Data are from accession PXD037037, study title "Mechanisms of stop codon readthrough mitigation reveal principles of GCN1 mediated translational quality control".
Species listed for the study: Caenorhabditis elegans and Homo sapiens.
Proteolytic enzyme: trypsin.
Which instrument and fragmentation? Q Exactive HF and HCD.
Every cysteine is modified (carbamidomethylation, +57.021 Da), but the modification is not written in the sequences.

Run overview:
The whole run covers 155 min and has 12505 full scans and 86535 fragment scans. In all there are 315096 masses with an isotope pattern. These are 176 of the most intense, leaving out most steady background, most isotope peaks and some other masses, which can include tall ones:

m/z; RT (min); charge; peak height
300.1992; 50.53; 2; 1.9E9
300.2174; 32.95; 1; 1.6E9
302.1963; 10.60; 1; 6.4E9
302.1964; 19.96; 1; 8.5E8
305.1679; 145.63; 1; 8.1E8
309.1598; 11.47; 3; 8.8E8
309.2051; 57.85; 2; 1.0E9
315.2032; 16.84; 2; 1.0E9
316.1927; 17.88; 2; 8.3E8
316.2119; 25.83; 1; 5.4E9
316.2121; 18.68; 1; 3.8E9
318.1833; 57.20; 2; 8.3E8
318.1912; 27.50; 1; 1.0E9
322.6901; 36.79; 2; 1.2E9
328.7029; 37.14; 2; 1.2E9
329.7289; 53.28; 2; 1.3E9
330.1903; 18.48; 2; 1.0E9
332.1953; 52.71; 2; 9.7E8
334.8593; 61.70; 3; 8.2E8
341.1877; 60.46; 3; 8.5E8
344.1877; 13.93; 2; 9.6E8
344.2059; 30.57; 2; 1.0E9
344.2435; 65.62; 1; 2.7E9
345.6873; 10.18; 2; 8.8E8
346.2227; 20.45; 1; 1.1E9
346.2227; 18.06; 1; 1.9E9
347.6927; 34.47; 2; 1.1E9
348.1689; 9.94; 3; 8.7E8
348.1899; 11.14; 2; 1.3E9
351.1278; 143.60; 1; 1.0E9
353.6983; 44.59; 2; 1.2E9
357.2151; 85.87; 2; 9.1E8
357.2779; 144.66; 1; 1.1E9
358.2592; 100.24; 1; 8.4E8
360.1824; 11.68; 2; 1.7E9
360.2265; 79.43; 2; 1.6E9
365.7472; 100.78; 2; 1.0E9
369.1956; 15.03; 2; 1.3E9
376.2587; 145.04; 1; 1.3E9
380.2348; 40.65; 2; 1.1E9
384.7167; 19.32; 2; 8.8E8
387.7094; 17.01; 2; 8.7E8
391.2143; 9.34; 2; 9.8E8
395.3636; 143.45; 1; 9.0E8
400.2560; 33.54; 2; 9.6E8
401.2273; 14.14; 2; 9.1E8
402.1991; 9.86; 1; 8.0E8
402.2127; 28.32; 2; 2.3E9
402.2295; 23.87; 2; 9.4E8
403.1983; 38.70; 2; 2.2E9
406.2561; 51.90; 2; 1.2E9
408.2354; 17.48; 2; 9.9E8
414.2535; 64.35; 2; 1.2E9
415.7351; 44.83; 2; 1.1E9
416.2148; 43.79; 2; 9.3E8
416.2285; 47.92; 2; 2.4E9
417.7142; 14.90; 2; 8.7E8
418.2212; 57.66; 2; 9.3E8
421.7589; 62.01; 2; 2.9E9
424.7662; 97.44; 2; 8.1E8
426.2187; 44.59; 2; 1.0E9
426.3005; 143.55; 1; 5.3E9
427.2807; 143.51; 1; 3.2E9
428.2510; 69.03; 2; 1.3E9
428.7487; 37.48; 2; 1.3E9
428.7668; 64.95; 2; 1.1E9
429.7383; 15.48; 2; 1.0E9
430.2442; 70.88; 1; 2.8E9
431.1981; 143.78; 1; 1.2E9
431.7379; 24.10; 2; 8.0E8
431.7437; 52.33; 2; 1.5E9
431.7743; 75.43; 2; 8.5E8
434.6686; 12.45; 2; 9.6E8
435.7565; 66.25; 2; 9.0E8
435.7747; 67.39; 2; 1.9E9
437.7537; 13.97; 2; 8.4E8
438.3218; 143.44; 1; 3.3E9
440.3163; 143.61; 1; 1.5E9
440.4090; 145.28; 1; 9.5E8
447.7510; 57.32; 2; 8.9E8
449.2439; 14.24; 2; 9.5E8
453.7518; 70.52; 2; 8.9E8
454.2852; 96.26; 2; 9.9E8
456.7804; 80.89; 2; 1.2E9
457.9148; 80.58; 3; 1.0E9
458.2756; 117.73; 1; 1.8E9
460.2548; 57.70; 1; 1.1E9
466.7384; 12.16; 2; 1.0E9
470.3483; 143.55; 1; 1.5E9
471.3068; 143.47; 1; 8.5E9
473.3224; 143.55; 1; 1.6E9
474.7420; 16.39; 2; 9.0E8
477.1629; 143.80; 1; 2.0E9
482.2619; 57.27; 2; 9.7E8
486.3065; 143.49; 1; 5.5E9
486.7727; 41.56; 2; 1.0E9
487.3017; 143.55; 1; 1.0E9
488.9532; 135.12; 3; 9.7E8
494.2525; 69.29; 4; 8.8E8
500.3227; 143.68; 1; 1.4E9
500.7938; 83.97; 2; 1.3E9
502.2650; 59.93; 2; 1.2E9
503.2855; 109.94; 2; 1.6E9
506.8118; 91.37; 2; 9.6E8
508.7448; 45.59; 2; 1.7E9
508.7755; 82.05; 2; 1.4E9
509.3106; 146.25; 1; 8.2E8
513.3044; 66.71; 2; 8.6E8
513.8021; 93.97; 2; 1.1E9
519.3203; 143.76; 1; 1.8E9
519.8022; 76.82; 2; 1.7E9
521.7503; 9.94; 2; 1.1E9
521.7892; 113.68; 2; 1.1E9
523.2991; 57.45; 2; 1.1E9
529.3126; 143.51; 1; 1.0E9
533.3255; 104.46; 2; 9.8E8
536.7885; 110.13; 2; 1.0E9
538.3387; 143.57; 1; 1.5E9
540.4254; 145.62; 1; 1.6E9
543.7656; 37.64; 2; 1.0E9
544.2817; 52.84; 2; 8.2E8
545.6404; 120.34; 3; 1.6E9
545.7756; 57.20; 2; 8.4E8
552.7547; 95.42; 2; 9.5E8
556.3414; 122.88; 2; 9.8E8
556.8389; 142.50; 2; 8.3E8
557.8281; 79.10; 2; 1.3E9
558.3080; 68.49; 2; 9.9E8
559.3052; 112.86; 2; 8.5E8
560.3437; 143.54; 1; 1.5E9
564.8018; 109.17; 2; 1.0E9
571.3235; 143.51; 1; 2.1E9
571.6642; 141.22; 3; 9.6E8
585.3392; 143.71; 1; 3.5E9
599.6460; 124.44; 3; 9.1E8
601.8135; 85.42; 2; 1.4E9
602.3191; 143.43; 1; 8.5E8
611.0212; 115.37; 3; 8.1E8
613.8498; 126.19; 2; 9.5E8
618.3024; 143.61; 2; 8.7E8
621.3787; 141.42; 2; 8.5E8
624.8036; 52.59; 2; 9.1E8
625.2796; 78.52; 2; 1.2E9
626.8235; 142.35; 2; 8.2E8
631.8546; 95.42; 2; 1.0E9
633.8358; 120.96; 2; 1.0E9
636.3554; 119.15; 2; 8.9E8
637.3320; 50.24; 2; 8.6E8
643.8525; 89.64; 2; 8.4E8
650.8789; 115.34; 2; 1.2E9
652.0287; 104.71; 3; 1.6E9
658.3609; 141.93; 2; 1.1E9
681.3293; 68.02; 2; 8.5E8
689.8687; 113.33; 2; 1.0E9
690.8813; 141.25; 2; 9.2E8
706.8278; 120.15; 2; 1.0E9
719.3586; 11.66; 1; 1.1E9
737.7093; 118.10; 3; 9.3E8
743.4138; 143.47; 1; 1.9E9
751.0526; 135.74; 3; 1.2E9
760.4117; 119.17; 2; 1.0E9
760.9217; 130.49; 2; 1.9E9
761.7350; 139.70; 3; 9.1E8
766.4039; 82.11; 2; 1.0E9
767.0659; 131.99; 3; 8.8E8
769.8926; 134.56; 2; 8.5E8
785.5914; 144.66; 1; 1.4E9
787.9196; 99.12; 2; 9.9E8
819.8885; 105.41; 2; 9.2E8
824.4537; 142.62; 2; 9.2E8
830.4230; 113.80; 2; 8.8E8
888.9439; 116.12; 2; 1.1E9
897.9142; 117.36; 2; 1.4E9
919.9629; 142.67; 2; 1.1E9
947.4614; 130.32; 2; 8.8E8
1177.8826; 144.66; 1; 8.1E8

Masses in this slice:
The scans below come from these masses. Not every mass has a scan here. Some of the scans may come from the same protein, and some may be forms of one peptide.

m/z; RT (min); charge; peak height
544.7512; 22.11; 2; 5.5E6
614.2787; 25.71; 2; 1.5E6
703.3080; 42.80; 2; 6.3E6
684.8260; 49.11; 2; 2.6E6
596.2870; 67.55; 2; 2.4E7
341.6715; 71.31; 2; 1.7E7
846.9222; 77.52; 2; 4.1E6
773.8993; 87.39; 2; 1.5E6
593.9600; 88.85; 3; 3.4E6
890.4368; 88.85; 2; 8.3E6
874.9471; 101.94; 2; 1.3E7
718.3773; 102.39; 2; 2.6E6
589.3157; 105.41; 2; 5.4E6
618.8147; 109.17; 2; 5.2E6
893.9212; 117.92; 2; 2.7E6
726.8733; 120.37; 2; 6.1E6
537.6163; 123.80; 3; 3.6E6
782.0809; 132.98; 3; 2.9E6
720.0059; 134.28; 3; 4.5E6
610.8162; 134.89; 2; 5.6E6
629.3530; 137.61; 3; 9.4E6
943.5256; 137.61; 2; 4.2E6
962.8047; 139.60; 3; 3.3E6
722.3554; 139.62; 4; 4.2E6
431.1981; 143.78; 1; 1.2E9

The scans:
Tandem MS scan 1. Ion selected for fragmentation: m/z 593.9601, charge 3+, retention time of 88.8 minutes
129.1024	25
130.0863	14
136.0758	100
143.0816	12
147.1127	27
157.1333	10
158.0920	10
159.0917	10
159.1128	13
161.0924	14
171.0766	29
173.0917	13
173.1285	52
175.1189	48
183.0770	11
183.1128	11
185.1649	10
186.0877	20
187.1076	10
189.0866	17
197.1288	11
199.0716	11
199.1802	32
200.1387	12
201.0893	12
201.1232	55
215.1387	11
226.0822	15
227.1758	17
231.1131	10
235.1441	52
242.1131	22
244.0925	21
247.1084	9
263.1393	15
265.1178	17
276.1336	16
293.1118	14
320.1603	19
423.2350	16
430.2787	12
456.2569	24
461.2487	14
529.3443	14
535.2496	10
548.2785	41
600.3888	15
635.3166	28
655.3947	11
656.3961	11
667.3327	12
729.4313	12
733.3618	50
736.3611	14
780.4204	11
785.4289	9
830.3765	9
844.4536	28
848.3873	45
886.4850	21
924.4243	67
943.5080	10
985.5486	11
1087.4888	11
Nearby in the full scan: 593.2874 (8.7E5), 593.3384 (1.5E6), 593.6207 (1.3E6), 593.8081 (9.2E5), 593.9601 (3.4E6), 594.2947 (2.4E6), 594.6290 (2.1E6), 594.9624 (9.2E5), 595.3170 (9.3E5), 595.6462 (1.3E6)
Ranking:
- STAAGFVANIDGQSTNAR (strong, 90%)
Protein: Secreted protein (CELE_Y37D8A.19, Q9XWU9)
Ion assignments: y1-NH3+ (158.09); a2+ (161.09); b2-H2O+ (171.08); y1+ (175.12); b2+ (189.09); b3-H2O+ (242.11); int AGF (276.13); y4+ (461.25); b6+ (535.25); y5+ (548.28); y7+ (733.36); y8-H2O+ (830.38); y8+ (848.39)

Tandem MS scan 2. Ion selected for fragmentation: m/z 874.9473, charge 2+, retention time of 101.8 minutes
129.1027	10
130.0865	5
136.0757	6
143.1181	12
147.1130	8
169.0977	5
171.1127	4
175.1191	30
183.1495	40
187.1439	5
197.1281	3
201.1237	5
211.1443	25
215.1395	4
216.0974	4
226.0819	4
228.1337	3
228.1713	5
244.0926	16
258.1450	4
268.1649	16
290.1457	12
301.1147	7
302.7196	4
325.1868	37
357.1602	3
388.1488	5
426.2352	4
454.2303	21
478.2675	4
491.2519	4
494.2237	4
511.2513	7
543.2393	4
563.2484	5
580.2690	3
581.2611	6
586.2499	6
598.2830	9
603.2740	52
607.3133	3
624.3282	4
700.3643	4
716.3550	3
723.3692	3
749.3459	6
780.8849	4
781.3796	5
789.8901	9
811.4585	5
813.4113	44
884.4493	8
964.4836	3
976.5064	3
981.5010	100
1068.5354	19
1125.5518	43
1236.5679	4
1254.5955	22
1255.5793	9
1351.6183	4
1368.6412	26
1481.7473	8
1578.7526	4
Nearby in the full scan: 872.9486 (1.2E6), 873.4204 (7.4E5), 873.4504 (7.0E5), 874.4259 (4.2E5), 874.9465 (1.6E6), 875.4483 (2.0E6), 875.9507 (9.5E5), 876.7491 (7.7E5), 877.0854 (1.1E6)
Ranking:
- GLPLNEGSPAPLPSEDR (very strong, 99%)
Protein: Mitochondrial Ribosomal Protein, Large (mrpl-12, O18180)
Ion assignments: a2+ (143.12); int PA (169.10); b2+ (171.11); y1+ (175.12); int LP-CO (183.15); int LP (211.14); int NE-CO (216.10); int NE-H2O (226.08); int LN (228.13); int NE (244.09); b3+ (268.16); y2+ (290.15); int NEG (301.11); int PLN (325.19); int NEGS (388.15); int PLNE (454.23); b5-NH3+ (478.27); y9++ (491.25); int PLNEG (511.25); y5-NH3+ (586.25); int PLNEGS (598.28); y5+ (603.27); b6-NH3+ (607.31); b6+ (624.33); y6+ (716.36); y15-H2O++ (780.88); y15-NH3++ (781.38); y15++ (789.89); y7+ (813.41); y8+ (884.45); y9-NH3+ (964.48); y9+ (981.50); y10+ (1068.54); y11+ (1125.55); y12+ (1254.60); y13-NH3+ (1351.62); y13+ (1368.64)

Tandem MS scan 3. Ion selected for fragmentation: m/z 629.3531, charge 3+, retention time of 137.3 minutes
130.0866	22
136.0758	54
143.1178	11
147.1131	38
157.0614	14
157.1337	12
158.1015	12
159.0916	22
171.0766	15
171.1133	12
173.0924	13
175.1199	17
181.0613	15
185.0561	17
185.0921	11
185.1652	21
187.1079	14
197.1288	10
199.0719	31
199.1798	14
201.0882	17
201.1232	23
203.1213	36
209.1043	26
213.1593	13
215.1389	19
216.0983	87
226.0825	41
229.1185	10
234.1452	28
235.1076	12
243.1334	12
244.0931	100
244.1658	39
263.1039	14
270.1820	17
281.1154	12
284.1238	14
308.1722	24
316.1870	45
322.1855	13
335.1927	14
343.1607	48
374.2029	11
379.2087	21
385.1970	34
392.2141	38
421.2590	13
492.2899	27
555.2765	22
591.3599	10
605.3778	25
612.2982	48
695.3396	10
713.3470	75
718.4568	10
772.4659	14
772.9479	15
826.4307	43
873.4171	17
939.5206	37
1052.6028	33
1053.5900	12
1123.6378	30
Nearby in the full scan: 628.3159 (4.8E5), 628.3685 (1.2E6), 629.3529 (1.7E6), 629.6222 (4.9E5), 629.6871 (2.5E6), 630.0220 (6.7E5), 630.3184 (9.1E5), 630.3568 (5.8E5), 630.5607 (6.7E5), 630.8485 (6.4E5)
Ranking:
- NEVIGLHALLITGYGTSK (very strong, 99%)
Protein: Pept_C1 domain-containing protein (CELE_R07E3.1, Q21810)
Ion assignments: y1-NH3+ (130.09); imm(Y) (136.08); int IG-CO (143.12); y1+ (147.11); int IG (171.11); int VI-CO (185.17); int IT-H2O (197.13); int EV-CO (201.12); int HA (209.10); int VI (213.16); int IT (215.14); a2+ (216.10); b2-H2O+ (226.08); int EV (229.12); y2+ (234.15); b2+ (244.09); int VIG (270.18); int GLH (308.17); int LHA (322.19); y3+ (335.19); b3+ (343.16); y4-H2O+ (374.20); int GLHA (379.21); y4+ (392.21); int IGLH (421.26); y5+ (555.28); y6+ (612.30); y7-H2O+ (695.34); y7+ (713.35); y8+ (826.43); y9+ (939.52); y10+ (1052.60); y11+ (1123.64)

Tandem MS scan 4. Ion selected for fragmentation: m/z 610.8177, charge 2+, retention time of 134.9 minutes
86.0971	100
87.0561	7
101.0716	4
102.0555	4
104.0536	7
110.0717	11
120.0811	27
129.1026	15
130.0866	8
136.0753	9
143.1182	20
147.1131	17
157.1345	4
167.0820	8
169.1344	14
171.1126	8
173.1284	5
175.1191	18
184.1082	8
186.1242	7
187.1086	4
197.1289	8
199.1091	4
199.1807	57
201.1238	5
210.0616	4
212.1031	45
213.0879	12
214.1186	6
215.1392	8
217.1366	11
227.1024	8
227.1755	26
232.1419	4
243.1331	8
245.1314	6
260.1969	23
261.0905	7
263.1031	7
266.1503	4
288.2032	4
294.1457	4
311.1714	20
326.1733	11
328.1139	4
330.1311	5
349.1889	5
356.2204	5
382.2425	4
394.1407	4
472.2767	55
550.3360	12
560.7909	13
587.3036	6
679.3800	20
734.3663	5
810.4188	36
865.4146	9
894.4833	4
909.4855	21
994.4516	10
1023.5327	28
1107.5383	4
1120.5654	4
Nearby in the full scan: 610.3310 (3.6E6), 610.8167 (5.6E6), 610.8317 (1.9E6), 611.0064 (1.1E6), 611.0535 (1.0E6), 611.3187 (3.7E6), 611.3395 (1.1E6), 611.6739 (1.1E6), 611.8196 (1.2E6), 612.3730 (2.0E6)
Ranking:
- ILEMFDPDLK (very strong, 99%)
Protein: CUB_2 domain-containing protein (CELE_Y46D2A.2, Q9N4X1)
Ion assignments: imm(L/I) (86.10); imm(E) (102.06); imm(M) (104.05); imm(F) (120.08); y1-H2O+ (129.10); y1-NH3+ (130.09); y1+ (147.11); a2+ (199.18); int DP (213.09); int LE-CO (215.14); b2+ (227.18); int LE (243.13); y2+ (260.20); int EM (261.09); int FD (263.10); int PDL (326.17); int DPD (328.11); b3+ (356.22); int MFD (394.14); y4+ (472.28); y5+ (587.30); y6+ (734.37); y7+ (865.41); y8+ (994.45); y9+ (1107.54)
Probable co-eluting peptide: VPNVMEYVIR (2+), giving y1+ (175.12); b2+ (197.13); y2+ (288.20); b3+ (311.17); y4+ (550.34); y5+ (679.38); y6+ (810.42); y7+ (909.49); y8+ (1023.53)

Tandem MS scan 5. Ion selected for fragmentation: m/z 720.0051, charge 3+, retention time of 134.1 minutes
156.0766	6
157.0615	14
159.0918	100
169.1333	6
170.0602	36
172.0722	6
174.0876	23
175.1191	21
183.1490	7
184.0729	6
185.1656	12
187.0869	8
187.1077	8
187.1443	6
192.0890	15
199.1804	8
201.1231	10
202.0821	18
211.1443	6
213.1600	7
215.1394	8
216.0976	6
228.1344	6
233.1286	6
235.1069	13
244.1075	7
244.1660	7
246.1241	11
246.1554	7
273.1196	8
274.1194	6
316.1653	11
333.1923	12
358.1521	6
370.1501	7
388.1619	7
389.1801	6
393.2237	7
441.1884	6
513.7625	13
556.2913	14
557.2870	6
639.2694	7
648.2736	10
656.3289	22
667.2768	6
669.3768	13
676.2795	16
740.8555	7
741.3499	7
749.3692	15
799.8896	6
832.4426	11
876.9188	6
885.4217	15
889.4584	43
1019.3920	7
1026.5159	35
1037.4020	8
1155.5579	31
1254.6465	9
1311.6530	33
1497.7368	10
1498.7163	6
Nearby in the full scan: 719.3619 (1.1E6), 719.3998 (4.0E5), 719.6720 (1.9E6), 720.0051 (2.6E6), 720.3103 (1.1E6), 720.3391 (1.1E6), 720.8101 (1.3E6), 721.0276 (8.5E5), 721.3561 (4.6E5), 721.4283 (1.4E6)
Ranking:
- NSWGNTWGVEHGYIYFAR at M+1 (very strong, 99%)
Protein: Pept_C1 domain-containing protein (CELE_R07E3.1, Q21810)
Ion assignments: imm(W) (159.09); int GN (172.07); a2+ (174.09); y1+ (175.12); b2-H2O+ (184.07); b2+ (202.08); int NT (216.10); int WG (244.11); int SW-CO (246.12); y2+ (246.16); int GNT (273.12); int SW (274.12); int WGN (358.15); b3-H2O+ (370.15); b3+ (388.16); y3+ (393.22); y8++ (513.76); y4+ (556.29); y11++ (656.33); y5+ (669.38); y12-NH3++ (740.86); y12++ (749.37); y13++ (799.89); y6+ (832.44); y15-NH3++ (876.92); y15++ (885.42); y7+ (889.46); y8+ (1026.52); y9+ (1155.56); y10+ (1254.65); y11+ (1311.65); y12+ (1497.74)

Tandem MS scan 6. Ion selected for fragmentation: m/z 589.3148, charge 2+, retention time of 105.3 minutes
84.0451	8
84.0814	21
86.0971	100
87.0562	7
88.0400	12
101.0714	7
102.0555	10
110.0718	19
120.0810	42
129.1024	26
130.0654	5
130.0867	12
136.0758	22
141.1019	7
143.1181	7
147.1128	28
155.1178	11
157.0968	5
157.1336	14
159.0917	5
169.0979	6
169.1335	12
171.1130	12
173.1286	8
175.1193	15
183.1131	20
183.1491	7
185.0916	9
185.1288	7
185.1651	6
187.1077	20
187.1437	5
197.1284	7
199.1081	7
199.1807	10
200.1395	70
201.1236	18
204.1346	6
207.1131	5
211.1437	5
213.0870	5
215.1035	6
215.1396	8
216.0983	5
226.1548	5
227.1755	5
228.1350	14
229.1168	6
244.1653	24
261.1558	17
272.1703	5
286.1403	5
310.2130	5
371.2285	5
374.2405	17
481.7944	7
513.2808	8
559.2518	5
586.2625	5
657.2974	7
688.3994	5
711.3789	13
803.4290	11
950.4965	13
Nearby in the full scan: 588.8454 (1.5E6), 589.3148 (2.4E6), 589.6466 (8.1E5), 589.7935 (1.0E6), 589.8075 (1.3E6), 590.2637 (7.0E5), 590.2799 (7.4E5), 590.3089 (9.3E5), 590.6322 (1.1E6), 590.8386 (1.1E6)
Ranking:
- NLFDNTVIGGK (very strong, 99%)
Protein: Farnesyl pyrophosphate synthase (fdps-1, O62336)
Ion assignments: imm(K-NH3) (84.08); imm(L/I) (86.10); a1+ (87.06); imm(D) (88.04); imm(F) (120.08); y1-H2O+ (129.10); y1-NH3+ (130.09); int IG-CO (143.12); y1+ (147.11); int IG (171.11); int TV-CO (173.13); int TV-H2O (183.11); y2-NH3+ (187.11); a2+ (200.14); int TV (201.12); y2+ (204.13); int NT (216.10); b2+ (228.14); y3+ (261.16); int TVIG (371.23); y4+ (374.24); b5-H2O+ (586.26); y7+ (688.40); y8+ (803.43); y9+ (950.50)

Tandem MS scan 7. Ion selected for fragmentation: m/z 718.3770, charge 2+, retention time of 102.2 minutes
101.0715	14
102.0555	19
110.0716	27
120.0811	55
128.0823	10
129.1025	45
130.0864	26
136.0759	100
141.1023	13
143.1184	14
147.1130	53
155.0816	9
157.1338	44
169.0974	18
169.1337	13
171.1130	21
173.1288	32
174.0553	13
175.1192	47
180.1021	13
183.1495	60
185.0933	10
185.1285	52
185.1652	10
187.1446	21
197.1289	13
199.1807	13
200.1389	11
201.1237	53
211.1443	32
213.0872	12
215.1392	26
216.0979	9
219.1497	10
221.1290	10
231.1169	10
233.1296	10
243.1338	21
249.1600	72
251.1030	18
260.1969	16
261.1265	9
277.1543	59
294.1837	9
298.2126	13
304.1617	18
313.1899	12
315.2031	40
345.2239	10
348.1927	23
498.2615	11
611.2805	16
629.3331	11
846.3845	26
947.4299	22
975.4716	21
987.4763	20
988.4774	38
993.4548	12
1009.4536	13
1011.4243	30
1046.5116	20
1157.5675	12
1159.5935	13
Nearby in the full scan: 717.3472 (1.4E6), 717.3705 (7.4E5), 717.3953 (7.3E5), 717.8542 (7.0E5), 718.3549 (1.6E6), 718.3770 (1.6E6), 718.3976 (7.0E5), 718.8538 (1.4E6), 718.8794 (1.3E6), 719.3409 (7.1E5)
Ranking:
- LYLASNDDNGLLK (strong, 90%)
Protein: CUB_2 domain-containing protein (CELE_Y46D2A.2, Q9N4X1)
Ion assignments: y1-H2O+ (129.10); y1-NH3+ (130.09); imm(Y) (136.08); y1+ (147.11); a2+ (249.16); y2+ (260.20); b2+ (277.15); int YLA (348.19); y9+ (975.47); y10+ (1046.51); y11+ (1159.59)

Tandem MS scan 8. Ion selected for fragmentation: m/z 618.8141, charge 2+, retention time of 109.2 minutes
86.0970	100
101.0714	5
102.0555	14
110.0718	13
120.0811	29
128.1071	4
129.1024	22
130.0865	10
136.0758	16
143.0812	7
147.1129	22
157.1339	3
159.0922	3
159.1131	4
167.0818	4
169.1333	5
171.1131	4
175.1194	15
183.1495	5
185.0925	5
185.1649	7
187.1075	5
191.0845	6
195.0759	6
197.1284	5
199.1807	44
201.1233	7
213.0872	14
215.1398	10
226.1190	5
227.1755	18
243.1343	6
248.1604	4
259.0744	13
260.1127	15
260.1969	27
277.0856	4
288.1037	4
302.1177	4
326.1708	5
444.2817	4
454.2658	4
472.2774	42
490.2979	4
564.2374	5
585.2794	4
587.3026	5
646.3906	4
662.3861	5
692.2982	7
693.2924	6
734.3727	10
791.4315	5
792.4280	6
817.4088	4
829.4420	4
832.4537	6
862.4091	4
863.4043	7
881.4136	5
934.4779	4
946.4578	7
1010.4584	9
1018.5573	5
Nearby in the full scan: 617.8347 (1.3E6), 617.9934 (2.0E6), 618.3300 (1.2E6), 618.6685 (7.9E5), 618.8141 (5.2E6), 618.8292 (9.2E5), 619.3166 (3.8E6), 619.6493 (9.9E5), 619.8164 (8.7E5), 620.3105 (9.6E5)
Against scan 4, the neutral mass is about 15.99 Da heavier. Recurring here: that scan's b2+, y1+, y2+, y4+, y5+ and y6+. Moved by the same mass: scan 4's y7+ to 881.41, y8+ to 1010.46.
Ranking:
- ILEM(+15.99)FDPDLK (very strong, 99%)
Protein: CUB_2 domain-containing protein (CELE_Y46D2A.2, Q9N4X1)
Ion assignments: imm(L/I) (86.10); imm(E) (102.06); imm(F) (120.08); y1-H2O+ (129.10); y1-NH3+ (130.09); y1+ (147.11); int DP-CO (185.09); a2+ (199.18); int DP (213.09); int LE-CO (215.14); b2+ (227.18); int LE (243.13); int EM(+15.99)-H2O (259.07); y2+ (260.20); int EM(+15.99) (277.09); int PDL (326.17); y4-H2O+ (454.27); y4+ (472.28); y5+ (587.30); y6+ (734.37); y7-CH4SO+ (817.41); b7+ (862.41); y7-H2O+ (863.40); y7+ (881.41); y8-CH4SO+ (946.46); y8+ (1010.46)
Probable co-eluting peptide: RYEDQIGVVETAITTR (3+), giving y1+ (175.12); y4+ (490.30); y6+ (662.39); b5+ (692.30); y7+ (791.43)

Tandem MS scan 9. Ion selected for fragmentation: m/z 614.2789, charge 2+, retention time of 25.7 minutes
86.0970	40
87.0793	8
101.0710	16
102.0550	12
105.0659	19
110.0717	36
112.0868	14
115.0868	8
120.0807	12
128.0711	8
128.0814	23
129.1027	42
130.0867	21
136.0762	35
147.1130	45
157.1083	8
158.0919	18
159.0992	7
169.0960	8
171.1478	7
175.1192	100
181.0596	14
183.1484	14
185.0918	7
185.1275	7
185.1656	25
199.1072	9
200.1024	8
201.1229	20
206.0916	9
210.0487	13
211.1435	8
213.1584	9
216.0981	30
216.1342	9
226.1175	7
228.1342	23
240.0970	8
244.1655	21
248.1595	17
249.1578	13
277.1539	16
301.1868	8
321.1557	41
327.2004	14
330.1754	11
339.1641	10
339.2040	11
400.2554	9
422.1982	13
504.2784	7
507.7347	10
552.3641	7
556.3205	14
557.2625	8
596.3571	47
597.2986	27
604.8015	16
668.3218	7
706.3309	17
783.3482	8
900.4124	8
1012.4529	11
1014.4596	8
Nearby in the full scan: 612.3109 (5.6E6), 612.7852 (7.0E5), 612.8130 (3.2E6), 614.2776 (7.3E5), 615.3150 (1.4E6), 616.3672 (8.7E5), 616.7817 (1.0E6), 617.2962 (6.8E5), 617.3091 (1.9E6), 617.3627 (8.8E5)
Ranking:
- SQTQDASFDTK (moderate, 80%)
Protein: Moesin/ezrin/radixin homolog 1 (frm-2, H2KZV9), if the peptide is right
Ion assignments: imm(Q) (101.07); imm(F) (120.08); y1-H2O+ (129.10); y1-NH3+ (130.09); y1+ (147.11); b2+ (216.10); y2+ (248.16); y6+ (668.32); y7+ (783.35); y9+ (1012.45)

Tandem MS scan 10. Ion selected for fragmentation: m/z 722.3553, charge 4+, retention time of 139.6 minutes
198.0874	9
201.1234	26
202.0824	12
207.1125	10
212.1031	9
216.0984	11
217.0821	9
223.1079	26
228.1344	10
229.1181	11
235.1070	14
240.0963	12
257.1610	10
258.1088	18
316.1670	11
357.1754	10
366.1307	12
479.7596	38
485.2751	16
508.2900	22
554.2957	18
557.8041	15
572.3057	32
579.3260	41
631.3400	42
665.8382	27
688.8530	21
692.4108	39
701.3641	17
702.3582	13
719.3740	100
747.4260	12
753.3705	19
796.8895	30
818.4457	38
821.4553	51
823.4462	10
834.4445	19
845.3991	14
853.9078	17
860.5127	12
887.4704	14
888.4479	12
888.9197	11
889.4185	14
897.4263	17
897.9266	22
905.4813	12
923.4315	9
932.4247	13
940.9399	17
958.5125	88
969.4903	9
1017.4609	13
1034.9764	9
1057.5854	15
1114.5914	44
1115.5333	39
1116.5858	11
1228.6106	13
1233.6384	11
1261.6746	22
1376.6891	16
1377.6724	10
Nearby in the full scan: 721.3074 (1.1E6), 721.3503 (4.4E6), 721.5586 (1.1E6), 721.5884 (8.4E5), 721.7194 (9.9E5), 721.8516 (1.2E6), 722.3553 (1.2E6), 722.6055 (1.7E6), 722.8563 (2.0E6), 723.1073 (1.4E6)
Ranking:
- KQEVSFVSTSSNSEDFGVHEIASFVR (very strong, 99%)
Protein: ADP-ribosylation factor-related protein 1 (CELE_R186.3, Q22013)
Ion assignments: int EV-CO (201.12); int SN (202.08); int SF-CO (207.11); int SE (217.08); int EV (229.12); int SF (235.11); int QE-H2O (240.10); b2+ (257.16); int QE (258.11); int QEV (357.18); y8++ (479.76); b4+ (485.28); y4+ (508.29); b5-H2O+ (554.30); y10++ (557.80); b5+ (572.31); y5+ (579.33); y11++ (631.34); y12++ (688.85); y6+ (692.41); b6-H2O+ (701.36); b6-NH3+ (702.36); b6+ (719.37); y13++ (753.37); y14++ (796.89); b7+ (818.45); y7+ (821.46); y15-NH3++ (845.40); y15++ (853.91); b8-H2O+ (887.47); b8-NH3+ (888.45); y16-NH3++ (888.92); y16-NH3++ M+1 (889.42); y16++ (897.43); y16++ M+1 (897.93); b8+ (905.48); y17-NH3++ (932.42); y17++ (940.94); y8+ (958.51); y19++ (1034.98); y9+ (1057.59); y10+ (1114.59); y11+ (1261.67); y12+ (1376.69)

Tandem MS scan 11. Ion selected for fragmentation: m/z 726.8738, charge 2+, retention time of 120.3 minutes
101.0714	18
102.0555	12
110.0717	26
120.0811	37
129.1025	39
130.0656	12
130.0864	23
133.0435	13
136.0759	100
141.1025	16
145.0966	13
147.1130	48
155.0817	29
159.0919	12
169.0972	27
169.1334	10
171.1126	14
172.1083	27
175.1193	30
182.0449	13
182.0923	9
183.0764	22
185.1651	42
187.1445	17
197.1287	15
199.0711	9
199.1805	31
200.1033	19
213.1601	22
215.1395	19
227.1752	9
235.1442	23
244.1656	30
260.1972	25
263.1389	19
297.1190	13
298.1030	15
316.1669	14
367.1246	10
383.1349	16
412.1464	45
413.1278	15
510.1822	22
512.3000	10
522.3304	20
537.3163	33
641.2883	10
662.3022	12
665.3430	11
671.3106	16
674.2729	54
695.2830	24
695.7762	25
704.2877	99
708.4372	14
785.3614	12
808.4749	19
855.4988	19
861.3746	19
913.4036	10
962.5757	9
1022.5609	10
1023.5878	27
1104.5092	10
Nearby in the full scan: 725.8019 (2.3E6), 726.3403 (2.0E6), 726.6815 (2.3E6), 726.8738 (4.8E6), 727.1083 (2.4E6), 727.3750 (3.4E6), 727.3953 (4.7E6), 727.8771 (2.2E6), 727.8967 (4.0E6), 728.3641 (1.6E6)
Ranking:
- QADDPAFSVYVIK (very strong, 99%)
Protein: CUB_2 domain-containing protein (CELE_Y46D2A.2, Q9N4X1)
Ion assignments: a1+ (101.07); imm(F) (120.08); y1-H2O+ (129.10); y1-NH3+ (130.09); imm(Y) (136.08); y1+ (147.11); a2+ (172.11); b2-H2O+ (182.09); b2-NH3+ (183.08); b2+ (200.10); y2+ (260.20); b3-H2O+ (297.12); b3-NH3+ (298.10); int PAF (316.17); b4-H2O+ (412.15); b4-NH3+ (413.13); b5-NH3+ (510.18); y9++ (512.30); y4+ (522.33); y6+ (708.44); y7+ (855.50); b9-H2O+ (913.40); y9+ (1023.59)

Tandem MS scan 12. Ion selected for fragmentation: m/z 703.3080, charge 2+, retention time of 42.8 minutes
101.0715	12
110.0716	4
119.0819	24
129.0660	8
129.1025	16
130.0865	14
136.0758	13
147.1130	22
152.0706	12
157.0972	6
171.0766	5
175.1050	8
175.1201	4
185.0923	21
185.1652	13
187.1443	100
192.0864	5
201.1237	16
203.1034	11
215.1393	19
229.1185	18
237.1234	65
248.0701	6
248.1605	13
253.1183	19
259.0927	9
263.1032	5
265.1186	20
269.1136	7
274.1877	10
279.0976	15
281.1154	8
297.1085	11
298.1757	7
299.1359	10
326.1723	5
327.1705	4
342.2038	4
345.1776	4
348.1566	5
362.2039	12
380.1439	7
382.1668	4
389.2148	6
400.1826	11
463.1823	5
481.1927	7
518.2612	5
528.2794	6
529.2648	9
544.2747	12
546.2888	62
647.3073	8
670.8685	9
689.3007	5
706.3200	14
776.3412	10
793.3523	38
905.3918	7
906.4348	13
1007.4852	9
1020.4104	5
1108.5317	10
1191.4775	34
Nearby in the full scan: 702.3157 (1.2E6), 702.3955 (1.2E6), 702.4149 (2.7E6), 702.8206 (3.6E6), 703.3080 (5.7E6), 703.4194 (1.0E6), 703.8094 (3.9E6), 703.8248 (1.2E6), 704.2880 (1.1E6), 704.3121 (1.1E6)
Ranking:
- TIGNDEEEEDRV (very strong, 99%)
Protein: Major facilitator superfamily (MFS) profile domain-containing protein (CELE_F17C11.12, G5EC34)
Ion assignments: a2+ (187.14); b2+ (215.14); y2+ (274.19); y3+ (389.21); int IGND (400.18); y4+ (518.26); y5+ (647.31); y6+ (776.34); y7+ (905.39); y8+ (1020.41); y10+ (1191.48)

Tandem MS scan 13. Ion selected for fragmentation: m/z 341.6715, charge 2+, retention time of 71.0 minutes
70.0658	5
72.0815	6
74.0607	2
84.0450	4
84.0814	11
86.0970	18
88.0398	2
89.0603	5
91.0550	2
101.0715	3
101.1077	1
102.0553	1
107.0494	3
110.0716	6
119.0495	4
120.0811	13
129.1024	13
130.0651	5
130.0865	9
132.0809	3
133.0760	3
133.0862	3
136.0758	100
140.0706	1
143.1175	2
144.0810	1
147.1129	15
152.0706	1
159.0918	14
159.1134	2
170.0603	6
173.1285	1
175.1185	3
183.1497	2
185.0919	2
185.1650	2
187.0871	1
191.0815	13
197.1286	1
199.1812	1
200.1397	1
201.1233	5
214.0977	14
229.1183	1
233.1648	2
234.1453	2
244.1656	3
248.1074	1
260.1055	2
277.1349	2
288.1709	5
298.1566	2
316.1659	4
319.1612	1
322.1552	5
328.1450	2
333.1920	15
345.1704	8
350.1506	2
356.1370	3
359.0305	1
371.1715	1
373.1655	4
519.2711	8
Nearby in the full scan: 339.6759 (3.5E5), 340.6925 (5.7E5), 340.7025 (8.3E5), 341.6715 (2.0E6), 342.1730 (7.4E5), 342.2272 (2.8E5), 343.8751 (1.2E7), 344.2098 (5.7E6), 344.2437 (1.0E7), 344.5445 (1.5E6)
Ranking: unassigned

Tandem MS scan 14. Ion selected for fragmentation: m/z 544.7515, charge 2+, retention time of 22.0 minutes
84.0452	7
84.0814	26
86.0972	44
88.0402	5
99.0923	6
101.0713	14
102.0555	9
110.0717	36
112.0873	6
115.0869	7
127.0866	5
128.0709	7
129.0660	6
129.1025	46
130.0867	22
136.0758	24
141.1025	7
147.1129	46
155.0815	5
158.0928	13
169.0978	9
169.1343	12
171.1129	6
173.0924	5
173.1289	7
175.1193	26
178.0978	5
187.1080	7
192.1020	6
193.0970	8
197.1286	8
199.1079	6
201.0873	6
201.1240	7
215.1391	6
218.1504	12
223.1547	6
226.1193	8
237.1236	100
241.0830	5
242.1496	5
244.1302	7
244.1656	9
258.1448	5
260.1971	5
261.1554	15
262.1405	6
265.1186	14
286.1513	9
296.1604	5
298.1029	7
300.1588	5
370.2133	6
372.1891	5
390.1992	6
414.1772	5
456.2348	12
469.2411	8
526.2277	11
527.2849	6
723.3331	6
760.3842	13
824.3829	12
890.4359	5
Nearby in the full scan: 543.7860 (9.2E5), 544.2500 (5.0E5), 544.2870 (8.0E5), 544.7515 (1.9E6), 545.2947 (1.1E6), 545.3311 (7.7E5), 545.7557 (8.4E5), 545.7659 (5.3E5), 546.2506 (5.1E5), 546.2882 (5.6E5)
Ranking:
- TYTSM(+15.99)VENK (very strong, 99%)
Protein: ADP-ribosylation factor-related protein 1 (CELE_R186.3, Q22013)
Ion assignments: imm(E-H2O) (84.05); imm(K-NH3) (84.08); imm(E) (102.06); y1-H2O+ (129.10); y1-NH3+ (130.09); imm(Y) (136.08); y1+ (147.11); a2+ (237.12); y2-NH3+ (244.13); y2+ (261.16); b2+ (265.12); y3-H2O+ (372.19); y3+ (390.20); y6+ (723.33); y7-CH4SO+ (760.38); y7+ (824.38)

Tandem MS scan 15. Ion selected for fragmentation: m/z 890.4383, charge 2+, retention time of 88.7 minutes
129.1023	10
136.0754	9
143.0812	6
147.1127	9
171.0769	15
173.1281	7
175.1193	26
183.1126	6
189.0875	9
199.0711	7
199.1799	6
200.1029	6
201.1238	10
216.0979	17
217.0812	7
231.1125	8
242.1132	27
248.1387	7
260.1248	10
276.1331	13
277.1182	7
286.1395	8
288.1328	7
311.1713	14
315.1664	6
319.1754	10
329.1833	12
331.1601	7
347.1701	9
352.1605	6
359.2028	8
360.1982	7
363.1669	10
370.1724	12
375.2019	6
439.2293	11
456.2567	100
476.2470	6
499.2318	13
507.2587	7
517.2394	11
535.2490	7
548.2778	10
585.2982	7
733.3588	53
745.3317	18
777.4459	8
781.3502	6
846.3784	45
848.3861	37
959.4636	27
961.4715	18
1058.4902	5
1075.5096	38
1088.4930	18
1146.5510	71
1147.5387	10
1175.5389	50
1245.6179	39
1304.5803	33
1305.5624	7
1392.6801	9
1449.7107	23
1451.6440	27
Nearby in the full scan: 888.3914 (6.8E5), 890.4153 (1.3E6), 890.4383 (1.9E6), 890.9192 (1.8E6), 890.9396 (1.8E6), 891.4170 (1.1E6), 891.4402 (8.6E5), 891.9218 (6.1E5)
Same neutral mass as scan 1, at another charge and at about the same time. The peaks in common include that scan's b2+, b6+, y1+, y5+, y7+ and y8+.
Ranking:
- STAAGFVANIDGQSTNAR (very strong, 99%)
Protein: Secreted protein (CELE_Y37D8A.19, Q9XWU9)
Ion assignments: int AA (143.08); b2-H2O+ (171.08); y1+ (175.12); b2+ (189.09); int AAG (200.10); int QS (216.10); b3-H2O+ (242.11); b3+ (260.12); int AGF (276.13); int IDG (286.14); b4+ (331.16); int AAGF (347.17); y3+ (360.20); b5-H2O+ (370.17); int AGFV (375.20); a6+ (507.26); b6-H2O+ (517.24); b6+ (535.25); y5+ (548.28); y7+ (733.36); y8+ (848.39); y9+ (961.47); y10-NH3+ (1058.49); y10+ (1075.51); y11+ (1146.55); y12+ (1245.62); y13+ (1392.68); y14+ (1449.71)

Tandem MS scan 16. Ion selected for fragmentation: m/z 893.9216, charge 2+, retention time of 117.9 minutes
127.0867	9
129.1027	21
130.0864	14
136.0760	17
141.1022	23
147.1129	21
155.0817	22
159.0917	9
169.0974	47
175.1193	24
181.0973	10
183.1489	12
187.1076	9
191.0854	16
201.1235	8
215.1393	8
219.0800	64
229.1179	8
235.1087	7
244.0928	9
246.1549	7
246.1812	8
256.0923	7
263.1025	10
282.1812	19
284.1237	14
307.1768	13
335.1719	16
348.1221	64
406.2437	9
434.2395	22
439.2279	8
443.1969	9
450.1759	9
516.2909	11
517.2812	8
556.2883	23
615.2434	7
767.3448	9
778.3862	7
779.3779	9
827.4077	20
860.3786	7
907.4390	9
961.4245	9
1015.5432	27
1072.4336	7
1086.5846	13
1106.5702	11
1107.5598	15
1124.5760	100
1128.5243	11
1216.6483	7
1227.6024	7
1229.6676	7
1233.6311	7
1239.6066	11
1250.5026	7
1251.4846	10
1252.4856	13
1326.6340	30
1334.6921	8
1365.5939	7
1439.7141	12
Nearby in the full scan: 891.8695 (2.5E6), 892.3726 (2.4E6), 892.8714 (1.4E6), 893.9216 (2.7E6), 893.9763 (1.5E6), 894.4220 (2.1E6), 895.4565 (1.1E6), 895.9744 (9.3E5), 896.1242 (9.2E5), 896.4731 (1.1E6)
Ranking:
- M(+15.99)AEISDPTVGVDFYAR (very strong, 99%)
Protein: Ras-related protein rab-39 (rab-39, Q18969)
Ion assignments: imm(Y) (136.08); b2-CH4SO+ (155.08); y1+ (175.12); a2+ (191.09); int IS (201.12); b2+ (219.08); int YA (235.11); y2+ (246.15); int DF (263.10); b3-CH4SO+ (284.12); b3+ (348.12); b4-H2O+ (443.20); y4+ (556.29); y7+ (827.41); y10-H2O+ (1106.57); y10-NH3+ (1107.56); y10+ (1124.58); y11+ (1239.61); y12+ (1326.63); y13+ (1439.71)

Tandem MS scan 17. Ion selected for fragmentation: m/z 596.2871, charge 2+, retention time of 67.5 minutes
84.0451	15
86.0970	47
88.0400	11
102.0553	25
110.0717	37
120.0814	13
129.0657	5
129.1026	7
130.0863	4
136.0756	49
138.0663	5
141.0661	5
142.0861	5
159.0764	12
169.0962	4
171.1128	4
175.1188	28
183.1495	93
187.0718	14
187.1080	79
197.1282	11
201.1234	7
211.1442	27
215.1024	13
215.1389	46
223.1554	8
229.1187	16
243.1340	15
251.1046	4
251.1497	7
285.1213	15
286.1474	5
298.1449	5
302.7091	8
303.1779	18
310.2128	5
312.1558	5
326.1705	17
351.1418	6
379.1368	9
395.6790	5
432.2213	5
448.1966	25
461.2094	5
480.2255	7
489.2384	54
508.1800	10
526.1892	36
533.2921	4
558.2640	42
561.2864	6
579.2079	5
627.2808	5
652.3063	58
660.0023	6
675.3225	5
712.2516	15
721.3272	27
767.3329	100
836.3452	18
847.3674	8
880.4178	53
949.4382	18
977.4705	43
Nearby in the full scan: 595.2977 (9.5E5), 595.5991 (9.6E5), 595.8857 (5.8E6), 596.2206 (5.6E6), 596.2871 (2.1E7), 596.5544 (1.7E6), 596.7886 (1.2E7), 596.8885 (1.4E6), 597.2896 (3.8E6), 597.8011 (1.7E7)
Ranking:
- EIIDYPGNDR (very strong, 99%)
Protein: ADP-ribosylation factor-related protein 1 (CELE_R186.3, Q22013)
Ion assignments: imm(E-H2O) (84.05); imm(L/I) (86.10); imm(D) (88.04); a1+ (102.06); imm(Y) (136.08); y1+ (175.12); a2+ (215.14); b2+ (243.13); y4+ (461.21); y5+ (558.26); y6+ (721.33); y8+ (949.44)

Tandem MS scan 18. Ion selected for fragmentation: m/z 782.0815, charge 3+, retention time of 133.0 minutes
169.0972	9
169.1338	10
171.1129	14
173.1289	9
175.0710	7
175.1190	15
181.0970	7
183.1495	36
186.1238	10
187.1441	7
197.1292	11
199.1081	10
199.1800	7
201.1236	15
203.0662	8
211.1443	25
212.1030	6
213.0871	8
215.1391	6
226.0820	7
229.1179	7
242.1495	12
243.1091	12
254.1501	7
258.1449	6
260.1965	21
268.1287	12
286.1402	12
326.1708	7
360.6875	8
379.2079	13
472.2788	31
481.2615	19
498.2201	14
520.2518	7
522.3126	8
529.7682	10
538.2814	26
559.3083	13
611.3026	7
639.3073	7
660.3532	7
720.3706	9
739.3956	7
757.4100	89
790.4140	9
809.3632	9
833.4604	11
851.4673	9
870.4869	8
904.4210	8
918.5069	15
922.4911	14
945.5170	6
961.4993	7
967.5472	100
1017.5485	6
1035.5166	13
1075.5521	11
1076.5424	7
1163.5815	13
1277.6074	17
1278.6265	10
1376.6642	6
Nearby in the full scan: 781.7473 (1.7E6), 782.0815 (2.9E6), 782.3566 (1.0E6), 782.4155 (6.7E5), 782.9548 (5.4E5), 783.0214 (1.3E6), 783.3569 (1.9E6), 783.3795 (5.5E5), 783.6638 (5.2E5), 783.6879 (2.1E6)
Ranking:
- SDPTSPHSIIQNVPLPTSPDLK at M+1 (very strong, 99%)
Protein: Moesin/ezrin/radixin homolog 1 (frm-2, H2KZV9)
Ion assignments: int VP-CO (169.13); int PT-CO (171.11); int SI-CO (173.13); a2+ (175.07); int PT-H2O (181.10); int PL-CO (183.15); int VP (197.13); int PT (199.11); int SI (201.12); b2+ (203.07); int PL (211.14); int DP (213.09); int DL (229.12); int IQ (242.15); int QN (243.11); y2+ (260.20); int PTS-H2O (268.13); int PTS (286.14); int PDL (326.17); y7++ (379.21); y4+ (472.28); int PTSPD (498.22); int PTSPH (520.25); y5+ (559.31); int PTSPDL (611.30); b12++ (639.31); y6+ (660.35); y7-H2O+ (739.40); y7+ (757.41); y8+ (870.49); b9-H2O+ (904.42); y9+ (967.55); b10+ (1035.52); b11+ (1163.58); b12+ (1277.61); b13+ (1376.66)

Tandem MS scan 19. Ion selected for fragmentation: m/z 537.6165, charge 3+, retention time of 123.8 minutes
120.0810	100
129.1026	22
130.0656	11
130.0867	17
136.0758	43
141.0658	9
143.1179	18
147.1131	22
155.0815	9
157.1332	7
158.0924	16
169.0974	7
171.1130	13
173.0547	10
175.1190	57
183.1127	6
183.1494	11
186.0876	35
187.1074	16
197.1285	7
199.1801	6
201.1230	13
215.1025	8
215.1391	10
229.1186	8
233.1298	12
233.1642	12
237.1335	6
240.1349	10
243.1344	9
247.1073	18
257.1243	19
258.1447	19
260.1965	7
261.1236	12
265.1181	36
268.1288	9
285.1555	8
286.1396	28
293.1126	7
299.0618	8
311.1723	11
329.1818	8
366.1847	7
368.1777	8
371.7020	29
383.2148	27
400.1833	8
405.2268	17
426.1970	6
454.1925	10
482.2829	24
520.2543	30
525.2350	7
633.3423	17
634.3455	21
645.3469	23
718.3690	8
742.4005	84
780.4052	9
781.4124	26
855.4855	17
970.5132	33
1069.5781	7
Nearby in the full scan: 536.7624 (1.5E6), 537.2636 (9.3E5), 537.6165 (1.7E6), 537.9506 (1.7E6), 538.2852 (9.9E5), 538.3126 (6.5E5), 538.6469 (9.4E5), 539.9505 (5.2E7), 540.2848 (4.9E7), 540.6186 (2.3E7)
Ranking:
- N(+0.98)GLANAVDLPYVAHR (strong, 95%)
Protein: Pept_C1 domain-containing protein (CELE_R07E3.1, Q21810)
Ion assignments: imm(Y) (136.08); int GL-CO (143.12); y1-NH3+ (158.09); int GL (171.11); b2+ (173.05); y1+ (175.12); int AN (186.09); int VD-CO (187.11); int DL-CO (201.12); int VD (215.10); int DL (229.12); y4-NH3++ (233.13); int ANA (257.12); a3+ (258.14); int PY (261.12); b3-H2O+ (268.13); int NAV (285.16); b3+ (286.14); y3-NH3+ (366.18); y6++ (371.70); y3+ (383.21); int NAVD (400.18); b5-NH3+ (454.19); y4+ (482.28); b6-NH3+ (525.24); y5+ (645.35); y6+ (742.40); y7+ (855.49); y8+ (970.51); y9+ (1069.58)

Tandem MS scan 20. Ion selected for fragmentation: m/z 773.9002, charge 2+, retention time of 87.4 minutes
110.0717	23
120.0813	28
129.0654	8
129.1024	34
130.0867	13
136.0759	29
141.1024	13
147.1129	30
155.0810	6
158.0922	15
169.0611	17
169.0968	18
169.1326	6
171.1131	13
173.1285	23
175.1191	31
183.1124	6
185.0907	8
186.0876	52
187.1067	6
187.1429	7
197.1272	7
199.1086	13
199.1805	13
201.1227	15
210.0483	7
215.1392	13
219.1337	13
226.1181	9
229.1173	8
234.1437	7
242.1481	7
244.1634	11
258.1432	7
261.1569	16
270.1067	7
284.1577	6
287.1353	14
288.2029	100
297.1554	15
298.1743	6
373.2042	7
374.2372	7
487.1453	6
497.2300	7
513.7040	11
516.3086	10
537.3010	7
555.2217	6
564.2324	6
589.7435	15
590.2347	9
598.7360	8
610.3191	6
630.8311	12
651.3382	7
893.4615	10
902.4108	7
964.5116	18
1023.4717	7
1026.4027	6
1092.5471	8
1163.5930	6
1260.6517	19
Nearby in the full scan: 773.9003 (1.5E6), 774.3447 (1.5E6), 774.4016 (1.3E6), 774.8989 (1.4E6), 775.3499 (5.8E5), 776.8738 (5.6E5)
Ranking:
- GQTPAQAELNYLNK (very strong, 99%)
Protein: Moesin/ezrin/radixin homolog 1 (frm-2, H2KZV9)
Ion assignments: y1-H2O+ (129.10); y1-NH3+ (130.09); imm(Y) (136.08); y1+ (147.11); a2+ (158.09); b2-NH3+ (169.06); b2+ (186.09); y2+ (261.16); b3-NH3+ (270.11); b3+ (287.14); int PAQ (297.16); y3+ (374.24); int PAQAE (497.23); y4+ (537.30); int PAQAEL (610.32); y11++ (630.83); y5+ (651.34); y7+ (893.46); y8+ (964.51); y9+ (1092.55); y10+ (1163.59); y11+ (1260.65)

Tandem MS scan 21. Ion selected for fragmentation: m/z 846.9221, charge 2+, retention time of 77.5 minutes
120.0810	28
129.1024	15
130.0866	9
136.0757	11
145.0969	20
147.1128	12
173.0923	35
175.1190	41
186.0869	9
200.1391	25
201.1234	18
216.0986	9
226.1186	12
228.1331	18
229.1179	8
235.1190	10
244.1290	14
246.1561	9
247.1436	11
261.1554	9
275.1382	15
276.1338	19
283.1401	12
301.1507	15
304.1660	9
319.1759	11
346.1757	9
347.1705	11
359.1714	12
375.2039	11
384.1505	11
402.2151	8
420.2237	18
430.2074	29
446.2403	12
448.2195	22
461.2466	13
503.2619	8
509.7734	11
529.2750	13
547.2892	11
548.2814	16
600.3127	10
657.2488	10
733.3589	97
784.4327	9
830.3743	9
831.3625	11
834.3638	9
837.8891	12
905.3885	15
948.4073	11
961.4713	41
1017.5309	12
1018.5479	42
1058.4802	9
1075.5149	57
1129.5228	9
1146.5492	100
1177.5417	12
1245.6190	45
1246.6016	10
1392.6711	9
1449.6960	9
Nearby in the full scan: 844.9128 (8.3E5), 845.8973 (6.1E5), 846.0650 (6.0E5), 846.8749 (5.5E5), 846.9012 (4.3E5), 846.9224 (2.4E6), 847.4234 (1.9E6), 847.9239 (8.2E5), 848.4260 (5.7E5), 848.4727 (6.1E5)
Compared with scan 1, this peptide measures about 87.03 Da lighter. Shared peaks include that scan's y1+, y4+, y5+ and y7+. Moved by the same mass: that scan's b6+ to 448.22 (b5+ here).
Ranking:
- TAAGFVANIDGQSTNAR (very strong, 99%)
Protein: Secreted protein (CELE_Y37D8A.19, Q9XWU9)
Ion assignments: imm(F) (120.08); a2+ (145.10); b2+ (173.09); y1+ (175.12); int AN (186.09); int NI-CO (200.14); int ID-CO (201.12); int QS (216.10); b3-H2O+ (226.12); int NI (228.13); int ID (229.12); b3+ (244.13); y2+ (246.16); int FV (247.14); int AGF (276.13); b4-H2O+ (283.14); b4+ (301.15); int GFV (304.17); int AAGF (347.17); int AGFV (375.20); a5+ (420.22); b5-H2O+ (430.21); b5+ (448.22); y4+ (461.25); b6-H2O+ (529.28); b6+ (547.29); y5+ (548.28); b7-H2O+ (600.31); y7+ (733.36); y8-H2O+ (830.37); y8-NH3+ (831.36); y9+ (961.47); y10-NH3+ (1058.48); y10+ (1075.51); y11-NH3+ (1129.52); y11+ (1146.55); y12+ (1245.62); y14+ (1449.70)

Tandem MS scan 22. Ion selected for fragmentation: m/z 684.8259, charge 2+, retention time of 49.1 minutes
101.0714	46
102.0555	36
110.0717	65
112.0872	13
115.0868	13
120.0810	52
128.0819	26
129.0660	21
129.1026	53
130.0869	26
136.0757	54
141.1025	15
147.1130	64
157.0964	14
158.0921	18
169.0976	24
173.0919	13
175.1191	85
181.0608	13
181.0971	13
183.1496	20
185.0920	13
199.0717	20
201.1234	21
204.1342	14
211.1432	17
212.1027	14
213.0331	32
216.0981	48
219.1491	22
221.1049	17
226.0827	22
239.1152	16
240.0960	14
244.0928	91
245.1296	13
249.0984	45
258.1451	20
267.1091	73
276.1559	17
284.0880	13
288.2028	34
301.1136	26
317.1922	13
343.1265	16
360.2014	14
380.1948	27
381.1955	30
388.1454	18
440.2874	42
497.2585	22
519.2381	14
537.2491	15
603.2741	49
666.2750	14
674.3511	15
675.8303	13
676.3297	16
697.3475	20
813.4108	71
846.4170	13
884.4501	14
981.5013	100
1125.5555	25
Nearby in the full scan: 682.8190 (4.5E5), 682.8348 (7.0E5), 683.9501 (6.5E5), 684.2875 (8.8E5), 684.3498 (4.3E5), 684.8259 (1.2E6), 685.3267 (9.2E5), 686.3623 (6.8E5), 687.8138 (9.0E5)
Compared with scan 2, the neutral mass is about 380.24 Da lighter. Recurring here: that scan's y1+, y5+, y7+, y8+, y9+ and y11+. Moved by the same mass: that scan's b6+ to 244.09 (b2+ here).
Ranking:
- NEGSPAPLPSEDR (very strong, 99%)
Protein: Mitochondrial Ribosomal Protein, Large (mrpl-12, O18180)
Ion assignments: imm(E) (102.06); imm(R-NH3) (112.09); y1-NH3+ (158.09); y1+ (175.12); a2+ (216.10); b2-H2O+ (226.08); b2+ (244.09); b3-NH3+ (284.09); b3+ (301.11); b4+ (388.15); y5+ (603.27); y7+ (813.41); y8+ (884.45); y9+ (981.50); y11+ (1125.56)

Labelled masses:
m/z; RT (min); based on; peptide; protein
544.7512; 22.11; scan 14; TYTSM(+15.99)VENK; ADP-ribosylation factor-related protein 1 (Q22013)
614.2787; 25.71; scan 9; SQTQDASFDTK (uncertain); frm-2, if the peptide is right
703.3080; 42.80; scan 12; TIGNDEEEEDRV; Major facilitator superfamily (MFS) profile domain-containing protein (G5EC34)
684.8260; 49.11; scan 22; NEGSPAPLPSEDR; mrpl-12
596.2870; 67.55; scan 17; EIIDYPGNDR; ADP-ribosylation factor-related protein 1 (Q22013)
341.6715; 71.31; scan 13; unknown; -
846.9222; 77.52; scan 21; TAAGFVANIDGQSTNAR; Secreted protein (Q9XWU9)
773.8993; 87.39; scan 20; GQTPAQAELNYLNK; frm-2
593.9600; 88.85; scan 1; STAAGFVANIDGQSTNAR; Secreted protein (Q9XWU9)
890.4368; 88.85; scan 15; STAAGFVANIDGQSTNAR; Secreted protein (Q9XWU9)
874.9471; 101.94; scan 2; GLPLNEGSPAPLPSEDR; mrpl-12
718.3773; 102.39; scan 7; LYLASNDDNGLLK; CUB_2 domain-containing protein (Q9N4X1)
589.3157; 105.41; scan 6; NLFDNTVIGGK; fdps-1
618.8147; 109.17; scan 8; ILEM(+15.99)FDPDLK; CUB_2 domain-containing protein (Q9N4X1)
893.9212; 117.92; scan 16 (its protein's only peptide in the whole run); M(+15.99)AEISDPTVGVDFYAR; rab-39 (rests on one peptide)
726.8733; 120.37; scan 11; QADDPAFSVYVIK; CUB_2 domain-containing protein (Q9N4X1)
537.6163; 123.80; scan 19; N(+0.98)GLANAVDLPYVAHR; Pept_C1 domain-containing protein (Q21810)
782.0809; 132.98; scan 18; SDPTSPHSIIQNVPLPTSPDLK at M+1; frm-2
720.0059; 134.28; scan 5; NSWGNTWGVEHGYIYFAR at M+1; Pept_C1 domain-containing protein (Q21810)
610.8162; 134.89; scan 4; ILEMFDPDLK; CUB_2 domain-containing protein (Q9N4X1)
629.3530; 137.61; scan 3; NEVIGLHALLITGYGTSK; Pept_C1 domain-containing protein (Q21810)
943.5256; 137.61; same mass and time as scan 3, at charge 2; NEVIGLHALLITGYGTSK; Pept_C1 domain-containing protein (Q21810)
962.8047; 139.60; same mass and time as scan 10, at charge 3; KQEVSFVSTSSNSEDFGVHEIASFVR; ADP-ribosylation factor-related protein 1 (Q22013)
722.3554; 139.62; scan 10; KQEVSFVSTSSNSEDFGVHEIASFVR; ADP-ribosylation factor-related protein 1 (Q22013)
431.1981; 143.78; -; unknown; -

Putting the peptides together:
- Scans 1, 15 and 21: 2 peptides of Secreted protein (CELE_Y37D8A.19, Q9XWU9). These scans cover residues 36-53 of its 101 residues.
- Scans 2 and 22: 2 peptides of Mitochondrial Ribosomal Protein, Large (mrpl-12, O18180). These scans cover residues 24-40 of its 173 residues.
- Scans 3, 5 and 19: 3 peptides of Pept_C1 domain-containing protein (CELE_R07E3.1, Q21810). These scans cover residues 263-277, 342-359 and 369-386 of its 402 residues.
- Scans 4, 7, 8 and 11: 3 peptides of CUB_2 domain-containing protein (CELE_Y46D2A.2, Q9N4X1). These scans cover residues 41-53, 112-124 and 198-207 of its 391 residues.
- Scans 10, 14 and 17: 3 peptides of ADP-ribosylation factor-related protein 1 (CELE_R186.3, Q22013). These scans cover residues 71-79, 90-99 and 214-239 of its 240 residues.
- Scans 18 and 20: 2 peptides of Moesin/ezrin/radixin homolog 1 (frm-2, H2KZV9). These scans cover residues 219-232 and 431-452 of its 589 residues. Scan 9 may belong here too.